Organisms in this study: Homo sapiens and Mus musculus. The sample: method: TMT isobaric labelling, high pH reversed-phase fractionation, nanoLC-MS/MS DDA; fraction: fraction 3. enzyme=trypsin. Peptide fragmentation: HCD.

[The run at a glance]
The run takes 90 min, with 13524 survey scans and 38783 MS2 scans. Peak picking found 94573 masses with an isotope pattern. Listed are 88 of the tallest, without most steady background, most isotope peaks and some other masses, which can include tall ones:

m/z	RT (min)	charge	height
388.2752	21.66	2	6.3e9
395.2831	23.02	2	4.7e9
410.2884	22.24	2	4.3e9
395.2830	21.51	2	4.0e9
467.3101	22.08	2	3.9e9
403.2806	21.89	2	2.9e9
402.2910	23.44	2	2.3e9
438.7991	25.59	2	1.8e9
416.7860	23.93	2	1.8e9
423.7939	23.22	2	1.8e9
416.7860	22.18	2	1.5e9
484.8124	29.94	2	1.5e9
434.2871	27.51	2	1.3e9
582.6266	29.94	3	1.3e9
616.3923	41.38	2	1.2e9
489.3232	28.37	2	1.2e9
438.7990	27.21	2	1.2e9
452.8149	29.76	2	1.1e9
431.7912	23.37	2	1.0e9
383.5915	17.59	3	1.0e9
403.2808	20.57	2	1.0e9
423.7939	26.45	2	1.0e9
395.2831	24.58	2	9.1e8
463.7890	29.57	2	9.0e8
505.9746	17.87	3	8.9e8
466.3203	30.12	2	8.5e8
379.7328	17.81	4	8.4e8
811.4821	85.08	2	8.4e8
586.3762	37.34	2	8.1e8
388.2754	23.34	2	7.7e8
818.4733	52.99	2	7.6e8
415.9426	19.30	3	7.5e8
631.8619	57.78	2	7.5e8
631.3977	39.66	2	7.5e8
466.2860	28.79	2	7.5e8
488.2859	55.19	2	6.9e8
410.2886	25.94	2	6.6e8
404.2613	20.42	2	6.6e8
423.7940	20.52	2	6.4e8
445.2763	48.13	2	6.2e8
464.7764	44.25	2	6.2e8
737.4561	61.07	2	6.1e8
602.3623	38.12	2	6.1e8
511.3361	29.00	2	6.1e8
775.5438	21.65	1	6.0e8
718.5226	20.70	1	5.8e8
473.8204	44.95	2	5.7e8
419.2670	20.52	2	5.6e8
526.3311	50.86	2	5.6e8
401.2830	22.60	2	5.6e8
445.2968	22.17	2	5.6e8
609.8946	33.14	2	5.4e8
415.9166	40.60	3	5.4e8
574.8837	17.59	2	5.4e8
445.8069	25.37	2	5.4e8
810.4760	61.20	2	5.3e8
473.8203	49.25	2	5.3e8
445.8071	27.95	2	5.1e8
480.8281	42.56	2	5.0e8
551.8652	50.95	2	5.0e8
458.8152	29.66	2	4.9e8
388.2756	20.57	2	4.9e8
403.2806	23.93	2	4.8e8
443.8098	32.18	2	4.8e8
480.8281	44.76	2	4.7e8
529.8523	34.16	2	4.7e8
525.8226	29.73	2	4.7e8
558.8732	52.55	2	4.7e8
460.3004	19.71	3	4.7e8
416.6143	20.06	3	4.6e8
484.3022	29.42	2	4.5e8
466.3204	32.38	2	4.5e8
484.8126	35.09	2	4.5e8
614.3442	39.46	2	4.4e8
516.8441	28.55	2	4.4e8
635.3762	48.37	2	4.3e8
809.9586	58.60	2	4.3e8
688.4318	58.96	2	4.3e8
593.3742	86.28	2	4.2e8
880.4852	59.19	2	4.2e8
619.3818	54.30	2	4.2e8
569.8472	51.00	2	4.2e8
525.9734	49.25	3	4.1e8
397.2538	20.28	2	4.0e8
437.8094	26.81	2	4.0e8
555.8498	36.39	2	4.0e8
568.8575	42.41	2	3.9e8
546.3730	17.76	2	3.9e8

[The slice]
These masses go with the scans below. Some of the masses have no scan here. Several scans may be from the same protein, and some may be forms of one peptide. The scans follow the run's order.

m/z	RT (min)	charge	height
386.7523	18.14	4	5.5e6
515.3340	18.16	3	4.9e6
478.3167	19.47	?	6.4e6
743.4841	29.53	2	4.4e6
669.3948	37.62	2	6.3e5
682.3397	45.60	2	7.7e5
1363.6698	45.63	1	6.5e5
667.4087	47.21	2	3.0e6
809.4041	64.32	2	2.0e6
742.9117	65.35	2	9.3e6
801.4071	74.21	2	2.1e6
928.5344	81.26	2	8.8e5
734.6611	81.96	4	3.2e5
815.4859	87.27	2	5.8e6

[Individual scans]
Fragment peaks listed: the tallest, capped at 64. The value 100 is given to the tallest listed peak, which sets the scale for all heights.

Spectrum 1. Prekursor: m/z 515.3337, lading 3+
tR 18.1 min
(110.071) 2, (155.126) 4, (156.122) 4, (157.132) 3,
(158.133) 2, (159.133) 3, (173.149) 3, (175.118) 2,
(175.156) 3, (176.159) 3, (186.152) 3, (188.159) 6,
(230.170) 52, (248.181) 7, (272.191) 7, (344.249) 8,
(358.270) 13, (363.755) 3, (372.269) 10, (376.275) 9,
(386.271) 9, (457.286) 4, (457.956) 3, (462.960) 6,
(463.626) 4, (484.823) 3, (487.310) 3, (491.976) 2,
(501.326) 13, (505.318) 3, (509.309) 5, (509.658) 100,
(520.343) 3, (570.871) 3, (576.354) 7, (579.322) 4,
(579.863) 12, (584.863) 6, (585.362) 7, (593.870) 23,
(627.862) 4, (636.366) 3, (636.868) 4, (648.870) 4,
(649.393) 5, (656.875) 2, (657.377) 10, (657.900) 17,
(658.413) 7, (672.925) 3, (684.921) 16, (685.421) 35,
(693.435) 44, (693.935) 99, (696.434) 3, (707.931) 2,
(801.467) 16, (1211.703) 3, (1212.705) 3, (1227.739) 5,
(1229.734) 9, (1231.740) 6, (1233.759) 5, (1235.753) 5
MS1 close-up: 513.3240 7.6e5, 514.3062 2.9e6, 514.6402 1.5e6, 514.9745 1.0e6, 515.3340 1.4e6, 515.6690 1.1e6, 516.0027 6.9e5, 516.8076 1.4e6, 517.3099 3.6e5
What each peak is: 376.275 y1 +K[TMT6plex], 505.318 y2 +E, 576.354 y3 +A, 801.467 y5 +PQ, 579.863 y6²⁺ +K[TMT6plex], 386.271 b1 +[TMT6plex]-R, 372.269 b2²⁺ +K[TMT6plex], 484.823 b4²⁺ +PQ, 520.343 b5²⁺ +A, 584.863 b6²⁺ +E, 487.310 y2-H2O, 363.755 b2-NH3²⁺, 509.658 parent-NH3³⁺, 230.170 whole tag, 585.362 b6²⁺ isotope
Best match: [TMT6plex]-RK[TMT6plex]PQAEK[TMT6plex] (confidence 0.95)

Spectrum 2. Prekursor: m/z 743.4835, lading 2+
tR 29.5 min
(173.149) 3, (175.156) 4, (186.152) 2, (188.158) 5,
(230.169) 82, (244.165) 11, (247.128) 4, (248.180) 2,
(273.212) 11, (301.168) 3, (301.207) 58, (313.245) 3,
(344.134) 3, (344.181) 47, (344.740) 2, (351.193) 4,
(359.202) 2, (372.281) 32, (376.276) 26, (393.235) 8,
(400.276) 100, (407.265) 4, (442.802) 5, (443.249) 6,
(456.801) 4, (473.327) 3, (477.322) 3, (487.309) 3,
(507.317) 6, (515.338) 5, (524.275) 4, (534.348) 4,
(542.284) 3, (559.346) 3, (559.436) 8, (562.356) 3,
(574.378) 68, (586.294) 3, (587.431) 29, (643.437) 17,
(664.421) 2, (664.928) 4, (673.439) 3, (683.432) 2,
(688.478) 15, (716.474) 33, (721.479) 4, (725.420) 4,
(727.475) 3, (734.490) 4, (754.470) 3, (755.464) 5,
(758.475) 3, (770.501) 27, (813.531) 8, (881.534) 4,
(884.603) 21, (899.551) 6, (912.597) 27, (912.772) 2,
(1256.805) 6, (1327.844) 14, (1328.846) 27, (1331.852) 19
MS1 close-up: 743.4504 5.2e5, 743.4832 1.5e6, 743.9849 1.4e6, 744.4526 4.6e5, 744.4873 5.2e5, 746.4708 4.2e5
What each peak is: 376.276 y1 +K[TMT6plex], 477.322 y2 +T, 574.378 y3 +P, 770.501 y5 +PV, 899.551 y6 +E, 587.431 b1 +[TMT6plex]-K[TMT6plex], 716.474 b2 +E, 813.531 b3 +P, 912.597 b4 +V, 456.801 b4²⁺, 881.534 y6-H2O, 559.436 a1, 688.478 a2, 884.603 a4, 734.490 parent-H2O²⁺, 230.169 whole tag
Best match: [TMT6plex]-K[TMT6plex]EPVPTK[TMT6plex] (confidence 0.99)

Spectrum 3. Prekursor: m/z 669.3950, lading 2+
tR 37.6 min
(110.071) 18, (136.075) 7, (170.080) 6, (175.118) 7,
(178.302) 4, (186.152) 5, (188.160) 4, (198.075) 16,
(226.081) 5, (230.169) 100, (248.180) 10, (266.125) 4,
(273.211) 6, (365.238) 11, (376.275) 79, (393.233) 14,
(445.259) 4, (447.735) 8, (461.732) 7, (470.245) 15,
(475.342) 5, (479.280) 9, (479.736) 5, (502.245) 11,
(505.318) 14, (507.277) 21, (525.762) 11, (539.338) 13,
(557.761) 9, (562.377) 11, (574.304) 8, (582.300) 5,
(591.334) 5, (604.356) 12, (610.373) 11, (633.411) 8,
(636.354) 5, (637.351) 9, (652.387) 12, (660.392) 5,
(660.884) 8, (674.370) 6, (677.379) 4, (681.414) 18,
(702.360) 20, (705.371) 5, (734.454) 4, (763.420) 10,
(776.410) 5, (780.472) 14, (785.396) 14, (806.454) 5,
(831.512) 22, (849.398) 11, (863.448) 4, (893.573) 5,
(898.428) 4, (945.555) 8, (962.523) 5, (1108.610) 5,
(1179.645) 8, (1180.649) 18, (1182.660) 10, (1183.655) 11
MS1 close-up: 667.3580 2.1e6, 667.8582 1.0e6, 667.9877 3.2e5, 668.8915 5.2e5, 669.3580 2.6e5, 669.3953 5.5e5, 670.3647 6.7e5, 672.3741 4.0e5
What each peak is: 376.275 y1 +K[TMT6plex], 475.342 y2 +V, 562.377 y3 +S, 633.411 y4 +A, 734.454 y5 +T, 831.512 y6 +P, 945.555 y7 +N, 393.233 b1 +[TMT6plex]-Y, 507.277 b2 +N, 705.371 b4 +PT, 776.410 b5 +A, 863.448 b6 +S, 962.523 b7 +V, 365.238 a1, 479.280 a2, 677.379 a4, 660.392 parent-H2O²⁺, 660.884 parent-NH3²⁺, 136.075 immonium Y, 230.169 whole tag
Best match: [TMT6plex]-YNPTASVK[TMT6plex] (confidence 0.99)

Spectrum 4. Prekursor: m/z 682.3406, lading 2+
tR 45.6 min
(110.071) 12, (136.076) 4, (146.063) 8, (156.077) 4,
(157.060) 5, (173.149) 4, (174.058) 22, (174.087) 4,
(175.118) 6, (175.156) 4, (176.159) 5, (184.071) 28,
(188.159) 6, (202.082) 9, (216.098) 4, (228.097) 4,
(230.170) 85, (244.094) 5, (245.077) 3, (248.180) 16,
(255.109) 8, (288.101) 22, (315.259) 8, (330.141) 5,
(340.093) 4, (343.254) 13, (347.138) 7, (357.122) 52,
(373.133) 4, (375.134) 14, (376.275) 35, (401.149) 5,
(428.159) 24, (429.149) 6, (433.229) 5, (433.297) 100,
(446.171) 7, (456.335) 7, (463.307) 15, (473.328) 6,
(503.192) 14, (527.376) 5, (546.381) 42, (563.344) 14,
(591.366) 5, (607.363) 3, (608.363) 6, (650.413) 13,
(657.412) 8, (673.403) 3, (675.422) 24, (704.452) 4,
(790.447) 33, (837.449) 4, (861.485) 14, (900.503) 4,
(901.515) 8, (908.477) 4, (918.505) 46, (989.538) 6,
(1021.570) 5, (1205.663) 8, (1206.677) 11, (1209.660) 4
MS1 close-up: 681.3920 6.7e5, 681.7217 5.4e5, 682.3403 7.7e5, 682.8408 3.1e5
What each peak is: 376.275 y1 +K[TMT6plex], 433.297 y2 +G, 546.381 y3 +I, 675.422 y4 +E, 790.447 y5 +D, 861.485 y6 +A, 918.505 y7 +G, 989.538 y8 +A, 174.058 b1 +[Acetyl]-M, 288.101 b2 +N, 375.134 b3 +S, 446.171 b4 +A, 503.192 b5 +G, 657.412 y4-H2O, 900.503 y7-H2O, 357.122 b3-H2O, 428.159 b4-H2O, 146.063 a1, 347.138 a3, 174.087 internal NS-CO, 184.071 internal NS-H2O, 202.082 internal NS, 216.098 internal SAG, 244.094 internal GAD, 245.077 internal DE, 330.141 internal NSAG, 373.133 internal GADE, 230.170 whole tag
Best match: [Acetyl]-MNSAGADEIGK[TMT6plex] (confidence 0.99)

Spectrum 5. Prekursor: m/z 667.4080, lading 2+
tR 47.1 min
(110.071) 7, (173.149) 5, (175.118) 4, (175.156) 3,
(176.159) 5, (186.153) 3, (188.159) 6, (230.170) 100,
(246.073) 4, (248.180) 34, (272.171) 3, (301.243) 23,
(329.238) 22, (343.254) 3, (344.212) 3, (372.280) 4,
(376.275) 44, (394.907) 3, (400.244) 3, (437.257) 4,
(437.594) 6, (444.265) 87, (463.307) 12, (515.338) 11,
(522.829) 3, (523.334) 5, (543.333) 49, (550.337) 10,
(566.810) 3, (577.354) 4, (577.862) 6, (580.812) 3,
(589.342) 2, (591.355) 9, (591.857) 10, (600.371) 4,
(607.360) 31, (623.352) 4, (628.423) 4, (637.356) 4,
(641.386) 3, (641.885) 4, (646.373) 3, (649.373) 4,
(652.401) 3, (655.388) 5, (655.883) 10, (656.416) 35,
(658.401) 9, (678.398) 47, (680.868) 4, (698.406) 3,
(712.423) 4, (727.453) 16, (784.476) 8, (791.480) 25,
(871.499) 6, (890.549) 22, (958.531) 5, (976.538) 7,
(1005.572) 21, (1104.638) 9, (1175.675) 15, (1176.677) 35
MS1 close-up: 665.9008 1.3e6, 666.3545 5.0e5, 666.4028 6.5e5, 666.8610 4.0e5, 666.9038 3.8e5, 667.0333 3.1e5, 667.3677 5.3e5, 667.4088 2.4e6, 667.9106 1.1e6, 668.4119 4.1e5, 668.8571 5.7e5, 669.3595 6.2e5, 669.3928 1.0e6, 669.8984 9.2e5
What each peak is: 376.275 y1 +K[TMT6plex], 463.307 y2 +S, 550.337 y3 +S, 607.360 y4 +G, 678.398 y5 +A, 791.480 y6 +I, 890.549 y7 +V, 1005.572 y8 +D, 329.238 b1 +[TMT6plex]-V, 444.265 b2 +D, 543.333 b3 +V, 656.416 b4 +I, 727.453 b5 +A, 784.476 b6 +G, 871.499 b7 +S, 958.531 b8 +S, 301.243 a1, 515.338 a3, 628.423 a4, 658.401 parent-H2O²⁺, 230.170 whole tag
Best match: [TMT6plex]-VDVIAGSSK[TMT6plex] (confidence 0.99)

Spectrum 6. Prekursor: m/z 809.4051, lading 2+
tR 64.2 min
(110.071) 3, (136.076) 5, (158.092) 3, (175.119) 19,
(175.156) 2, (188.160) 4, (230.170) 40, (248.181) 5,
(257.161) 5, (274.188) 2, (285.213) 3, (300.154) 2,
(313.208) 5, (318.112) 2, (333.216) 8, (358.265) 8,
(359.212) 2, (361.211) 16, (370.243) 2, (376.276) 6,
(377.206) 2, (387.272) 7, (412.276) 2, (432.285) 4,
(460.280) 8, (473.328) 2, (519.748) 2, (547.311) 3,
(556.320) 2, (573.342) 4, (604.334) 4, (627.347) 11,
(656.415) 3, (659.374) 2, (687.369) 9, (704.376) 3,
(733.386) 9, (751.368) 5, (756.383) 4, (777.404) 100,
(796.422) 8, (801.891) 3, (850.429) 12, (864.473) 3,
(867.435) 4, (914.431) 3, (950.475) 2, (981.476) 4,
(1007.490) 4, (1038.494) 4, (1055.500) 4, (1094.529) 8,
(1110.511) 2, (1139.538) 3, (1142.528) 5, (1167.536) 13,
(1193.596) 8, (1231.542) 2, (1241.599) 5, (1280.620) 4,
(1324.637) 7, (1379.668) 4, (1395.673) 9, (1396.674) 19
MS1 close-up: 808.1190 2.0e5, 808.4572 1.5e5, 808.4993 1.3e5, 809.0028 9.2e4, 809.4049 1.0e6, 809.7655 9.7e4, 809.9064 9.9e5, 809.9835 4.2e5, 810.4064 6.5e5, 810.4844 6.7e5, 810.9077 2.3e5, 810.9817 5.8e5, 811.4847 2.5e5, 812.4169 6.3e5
What each peak is: 175.119 y1 +R, 274.188 y2 +V, 387.272 y3 +L, 704.376 y6 +MGE, 867.435 y7 +Y, 361.211 b1 +[TMT6plex]-M, 460.280 b2 +V, 547.311 b3 +S, 604.334 b4 +G, 751.368 b5 +M[Oxidation], 914.431 b6 +Y, 1231.542 b9 +MGE, 158.092 y1-NH3, 257.161 y2-NH3, 370.243 y3-NH3, 950.475 y8-CH4SO, 1094.529 y10-CH4SO, 1193.596 y11-CH4SO, 687.369 b5-CH4SO, 850.429 b6-CH4SO, 981.476 b7-CH4SO, 1038.494 b8-CH4SO, 1167.536 b9-CH4SO, 1280.620 b10-CH4SO, 333.216 a1, 432.285 a2, 777.404 parent-CH4SO²⁺, 300.154 internal GEL, 318.112 internal MGE, 136.076 immonium Y, 230.170 whole tag
Best match: [TMT6plex]-MVSGM[Oxidation]YMGELVR (confidence 0.80) or [TMT6plex]-M[Oxidation]VSGMYMGELVR (confidence 0.15)
Localization is not certain.

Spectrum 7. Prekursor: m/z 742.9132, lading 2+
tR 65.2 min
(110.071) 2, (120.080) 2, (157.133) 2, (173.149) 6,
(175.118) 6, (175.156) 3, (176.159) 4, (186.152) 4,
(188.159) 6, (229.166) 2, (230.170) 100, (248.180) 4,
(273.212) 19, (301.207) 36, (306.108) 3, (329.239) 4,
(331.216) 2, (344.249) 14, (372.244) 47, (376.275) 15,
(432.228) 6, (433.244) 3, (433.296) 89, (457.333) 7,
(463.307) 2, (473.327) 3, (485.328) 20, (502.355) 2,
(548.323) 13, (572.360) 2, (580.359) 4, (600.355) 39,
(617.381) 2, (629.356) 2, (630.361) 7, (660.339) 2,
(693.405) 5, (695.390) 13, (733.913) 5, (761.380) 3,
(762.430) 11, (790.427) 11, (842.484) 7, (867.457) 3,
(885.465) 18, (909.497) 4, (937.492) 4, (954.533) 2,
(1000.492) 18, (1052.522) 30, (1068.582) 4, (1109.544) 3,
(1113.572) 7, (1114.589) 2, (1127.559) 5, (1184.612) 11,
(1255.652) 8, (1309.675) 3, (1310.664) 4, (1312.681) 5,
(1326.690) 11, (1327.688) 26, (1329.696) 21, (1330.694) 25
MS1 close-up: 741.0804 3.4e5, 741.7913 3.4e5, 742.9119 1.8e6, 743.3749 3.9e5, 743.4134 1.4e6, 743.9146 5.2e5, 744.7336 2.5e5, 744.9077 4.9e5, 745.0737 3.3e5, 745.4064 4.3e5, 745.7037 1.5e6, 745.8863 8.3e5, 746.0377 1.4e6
What each peak is: 376.275 y1 +K[TMT6plex], 433.296 y2 +G, 548.323 y3 +D, 695.390 y4 +F, 885.465 y5 +W[Trp->Kynurenin], 1000.492 y6 +D, 1113.572 y7 +I, 1184.612 y8 +A, 301.207 b1 +[TMT6plex]-A, 372.244 b2 +A, 485.328 b3 +I, 600.355 b4 +D, 790.427 b5 +W[Trp->Kynurenin], 937.492 b6 +F, 1052.522 b7 +D, 1109.544 b8 +G, 867.457 y5-H2O, 273.212 a1, 344.249 a2, 457.333 a3, 572.360 a4, 762.430 a5, 909.497 a6, 306.108 internal DW[Trp->Kynurenin], 120.080 immonium F, 230.170 whole tag
Best match: [TMT6plex]-AAIDW[Trp->Kynurenin]FDGK[TMT6plex] (confidence 0.90)

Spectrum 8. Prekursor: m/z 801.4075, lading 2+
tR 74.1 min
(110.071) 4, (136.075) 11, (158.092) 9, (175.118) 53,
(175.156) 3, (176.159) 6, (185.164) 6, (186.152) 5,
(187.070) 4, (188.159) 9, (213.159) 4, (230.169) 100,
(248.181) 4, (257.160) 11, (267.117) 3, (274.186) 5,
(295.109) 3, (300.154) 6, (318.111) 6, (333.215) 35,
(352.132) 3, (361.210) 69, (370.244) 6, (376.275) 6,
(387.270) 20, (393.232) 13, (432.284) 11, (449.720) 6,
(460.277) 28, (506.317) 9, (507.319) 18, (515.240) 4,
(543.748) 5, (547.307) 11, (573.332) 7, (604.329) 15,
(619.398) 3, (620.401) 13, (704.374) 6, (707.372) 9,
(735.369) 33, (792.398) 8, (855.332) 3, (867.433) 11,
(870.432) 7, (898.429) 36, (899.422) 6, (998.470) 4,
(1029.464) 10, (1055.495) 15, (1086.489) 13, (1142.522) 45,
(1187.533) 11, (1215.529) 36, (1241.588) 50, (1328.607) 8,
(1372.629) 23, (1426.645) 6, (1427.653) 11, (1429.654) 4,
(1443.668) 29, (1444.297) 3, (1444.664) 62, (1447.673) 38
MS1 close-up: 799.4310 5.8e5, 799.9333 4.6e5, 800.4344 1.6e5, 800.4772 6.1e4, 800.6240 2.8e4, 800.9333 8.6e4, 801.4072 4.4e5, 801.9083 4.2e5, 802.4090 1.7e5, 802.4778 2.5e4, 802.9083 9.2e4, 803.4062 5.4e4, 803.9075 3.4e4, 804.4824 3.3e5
What each peak is: 175.118 y1 +R, 274.186 y2 +V, 387.270 y3 +L, 573.332 y5 +GE, 704.374 y6 +M, 867.433 y7 +Y, 998.470 y8 +M, 1055.495 y9 +G, 1142.522 y10 +S, 1241.588 y11 +V, 361.210 b1 +[TMT6plex]-M, 460.277 b2 +V, 547.307 b3 +S, 604.329 b4 +G, 735.369 b5 +M, 898.429 b6 +Y, 1029.464 b7 +M, 1086.489 b8 +G, 1215.529 b9 +E, 1328.607 b10 +L, 158.092 y1-NH3, 257.160 y2-NH3, 370.244 y3-NH3, 333.215 a1, 432.284 a2, 707.372 a5, 870.432 a6, 1187.533 a9, 792.398 parent-H2O²⁺, 185.164 internal LV-CO, 187.070 internal GE, 213.159 internal LV, 267.117 internal MY-CO, 295.109 internal MY, 300.154 internal GEL, 318.111 internal MGE, 352.132 internal GMY, 136.075 immonium Y, 230.169 whole tag
Best match: [TMT6plex]-MVSGMYMGELVR (confidence 0.99)

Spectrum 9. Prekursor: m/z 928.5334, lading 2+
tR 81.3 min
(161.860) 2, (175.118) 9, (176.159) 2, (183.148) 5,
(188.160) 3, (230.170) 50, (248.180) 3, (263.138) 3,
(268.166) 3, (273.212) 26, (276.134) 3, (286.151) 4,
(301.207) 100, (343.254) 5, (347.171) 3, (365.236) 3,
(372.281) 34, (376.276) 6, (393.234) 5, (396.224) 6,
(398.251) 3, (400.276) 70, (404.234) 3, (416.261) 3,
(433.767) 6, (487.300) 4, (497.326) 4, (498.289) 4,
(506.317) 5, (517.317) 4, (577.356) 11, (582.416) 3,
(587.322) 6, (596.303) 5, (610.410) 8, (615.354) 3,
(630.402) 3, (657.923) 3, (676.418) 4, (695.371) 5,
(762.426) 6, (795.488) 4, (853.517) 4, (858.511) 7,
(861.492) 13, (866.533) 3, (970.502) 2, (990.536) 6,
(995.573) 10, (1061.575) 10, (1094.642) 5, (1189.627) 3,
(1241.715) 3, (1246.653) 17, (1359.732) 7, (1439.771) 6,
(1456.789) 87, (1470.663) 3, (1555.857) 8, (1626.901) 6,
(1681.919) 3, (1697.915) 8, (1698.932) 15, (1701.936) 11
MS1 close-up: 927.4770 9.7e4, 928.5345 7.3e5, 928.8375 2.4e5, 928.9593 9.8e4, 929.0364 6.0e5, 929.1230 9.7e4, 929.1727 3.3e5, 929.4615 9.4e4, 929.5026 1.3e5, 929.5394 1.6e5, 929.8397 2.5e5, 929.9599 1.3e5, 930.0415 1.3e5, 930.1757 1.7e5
What each peak is: 175.118 y1 +R, 416.261 y3 +LQ, 487.300 y4 +A, 615.354 y5 +Q, 762.426 y6 +F, 861.492 y7 +V, 990.536 y8 +E, 1061.575 y9 +A, 1189.627 y10 +Q, 1246.653 y11 +G, 1359.732 y12 +L, 1456.789 y13 +P, 1555.857 y14 +V, 301.207 b1 +[TMT6plex]-A, 400.276 b2 +V, 497.326 b3 +P, 610.410 b4 +L, 795.488 b6 +GQ, 866.533 b7 +A, 995.573 b8 +E, 1094.642 b9 +V, 1241.715 b10 +F, 286.151 y2-NH3, 398.251 y3-H2O, 1439.771 y13-NH3, 273.212 a1, 372.281 a2, 582.416 a4, 268.166 internal PLG, 276.134 internal FQ, 347.171 internal FQA, 396.224 internal PLGQ, 596.303 internal PLGQAE, 230.170 whole tag
Best match: [TMT6plex]-AVPLGQAEVFQALQR (confidence 0.99)

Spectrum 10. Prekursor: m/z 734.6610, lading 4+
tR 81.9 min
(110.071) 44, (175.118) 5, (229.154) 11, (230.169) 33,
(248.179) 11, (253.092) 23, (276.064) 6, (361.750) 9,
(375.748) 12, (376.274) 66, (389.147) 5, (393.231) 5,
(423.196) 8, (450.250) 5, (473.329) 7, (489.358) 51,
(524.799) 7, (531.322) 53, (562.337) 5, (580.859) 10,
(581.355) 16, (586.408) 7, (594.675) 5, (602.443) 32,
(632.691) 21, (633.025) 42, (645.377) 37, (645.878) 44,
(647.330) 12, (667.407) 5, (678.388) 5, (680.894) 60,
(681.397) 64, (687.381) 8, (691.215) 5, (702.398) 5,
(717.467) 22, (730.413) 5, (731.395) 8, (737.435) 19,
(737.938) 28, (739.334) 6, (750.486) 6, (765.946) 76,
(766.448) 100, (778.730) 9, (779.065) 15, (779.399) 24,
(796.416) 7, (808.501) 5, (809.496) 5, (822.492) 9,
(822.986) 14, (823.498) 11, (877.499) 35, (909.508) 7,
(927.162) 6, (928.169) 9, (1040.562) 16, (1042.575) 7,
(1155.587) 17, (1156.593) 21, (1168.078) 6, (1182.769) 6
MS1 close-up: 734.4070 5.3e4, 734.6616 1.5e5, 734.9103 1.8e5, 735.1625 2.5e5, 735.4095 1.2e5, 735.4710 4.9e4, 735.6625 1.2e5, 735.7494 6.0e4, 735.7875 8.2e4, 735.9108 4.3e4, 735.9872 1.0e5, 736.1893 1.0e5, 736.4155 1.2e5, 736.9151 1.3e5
What each peak is: 376.274 y1 +K[TMT6plex], 489.358 y2 +I, 602.443 y3 +I, 717.467 y4 +D, 877.499 y5 +C[Carbamidomethyl], 1040.562 y6 +Y, 1155.587 y7 +D, 393.231 b1 +[TMT6plex]-Y, 750.486 b2 +K[TMT6plex], 375.748 b2²⁺, 531.322 b5²⁺ +PVD, 580.859 b6²⁺ +V, 645.377 b7²⁺ +E, 680.894 b8²⁺ +A, 737.435 b9²⁺ +L, 765.946 b10²⁺ +G, 822.492 b11²⁺ +L, 632.691 b13³⁺ +HD, 778.730 b16³⁺ +YC[Carbamidomethyl]D, 253.092 internal HD, 276.064 internal C[Carbamidomethyl]D, 389.147 internal C[Carbamidomethyl]DI, 423.196 internal GLHD, 110.071 immonium H, 230.169 whole tag, 633.025 b13³⁺ isotope, 645.878 b7²⁺ isotope, 681.397 b8²⁺ isotope, 737.938 b9²⁺ isotope, 766.448 b10²⁺ isotope, 779.065 b16³⁺ isotope, 779.399 b16³⁺ 2nd isotope, 1156.593 y7 isotope
Best match: [TMT6plex]-YK[TMT6plex]PVDVEALGLHDYC[Carbamidomethyl]DIIK[TMT6plex] (confidence 0.99)

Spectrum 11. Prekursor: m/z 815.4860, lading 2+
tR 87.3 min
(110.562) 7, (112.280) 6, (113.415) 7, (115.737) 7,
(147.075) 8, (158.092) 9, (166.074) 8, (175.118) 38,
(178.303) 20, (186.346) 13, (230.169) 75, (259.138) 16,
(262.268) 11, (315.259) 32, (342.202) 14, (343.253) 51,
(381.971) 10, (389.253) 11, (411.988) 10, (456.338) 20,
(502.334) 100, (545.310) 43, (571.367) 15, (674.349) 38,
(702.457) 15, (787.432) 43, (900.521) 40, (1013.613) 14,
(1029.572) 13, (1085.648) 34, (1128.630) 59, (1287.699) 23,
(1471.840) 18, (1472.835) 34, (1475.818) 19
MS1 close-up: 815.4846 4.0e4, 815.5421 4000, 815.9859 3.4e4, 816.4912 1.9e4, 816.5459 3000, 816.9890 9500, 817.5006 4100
What each peak is: 175.118 y1 +R, 389.253 y3 +LT, 502.334 y4 +I, 1085.648 y9, 1287.699 y11 +SD, 343.253 b1 +[TMT6plex]-L, 545.310 b3 +SD, 674.349 b4 +E, 787.432 b5 +I, 900.521 b6 +L, 1013.613 b7 +I, 1128.630 b8 +D, 158.092 y1-NH3, 259.138 y2-NH3, 315.259 a1, 342.202 internal LID, 230.169 whole tag
Best match: [TMT6plex]-LSDEILIDILTR (confidence 0.99)

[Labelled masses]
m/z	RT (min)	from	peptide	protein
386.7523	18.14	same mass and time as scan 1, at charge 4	[TMT6plex]-RK[TMT6plex]PQAEK[TMT6plex]	Brd4
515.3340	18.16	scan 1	[TMT6plex]-RK[TMT6plex]PQAEK[TMT6plex]	Brd4
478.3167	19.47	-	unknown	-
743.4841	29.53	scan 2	[TMT6plex]-K[TMT6plex]EPVPTK[TMT6plex]	Brd4
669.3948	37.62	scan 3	[TMT6plex]-YNPTASVK[TMT6plex]	Hk1
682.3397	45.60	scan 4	[Acetyl]-MNSAGADEIGK[TMT6plex]	Dazap1
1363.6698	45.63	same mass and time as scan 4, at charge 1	[Acetyl]-MNSAGADEIGK[TMT6plex]	Dazap1
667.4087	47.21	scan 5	[TMT6plex]-VDVIAGSSK[TMT6plex]	Brd4
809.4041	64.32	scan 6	[TMT6plex]-MVSGM[Oxidation]YMGELVR (site uncertain)	Hk1
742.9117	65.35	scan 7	[TMT6plex]-AAIDW[Trp->Kynurenin]FDGK[TMT6plex]	Fus (or a close relative)
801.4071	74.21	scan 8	[TMT6plex]-MVSGMYMGELVR	Hk1
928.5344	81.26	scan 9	[TMT6plex]-AVPLGQAEVFQALQR	Thoc6
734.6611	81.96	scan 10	[TMT6plex]-YK[TMT6plex]PVDVEALGLHDYC[Carbamidomethyl]DIIK[TMT6plex]	Brd4
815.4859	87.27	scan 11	[TMT6plex]-LSDEILIDILTR	Hk1

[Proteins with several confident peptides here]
- Scans 1, 2, 5 and 10: 4 peptides of Bromodomain-containing protein 4 (Brd4, Q9ESU6). These scans cover residues 378-396, 587-593 and 680-695 of its 1400 residues.
- Scans 3, 6, 8 and 11: 3 peptides of Hexokinase-1 (Hk1, P17710). These scans cover residues 87-98, 111-118 and 352-363 of its 974 residues.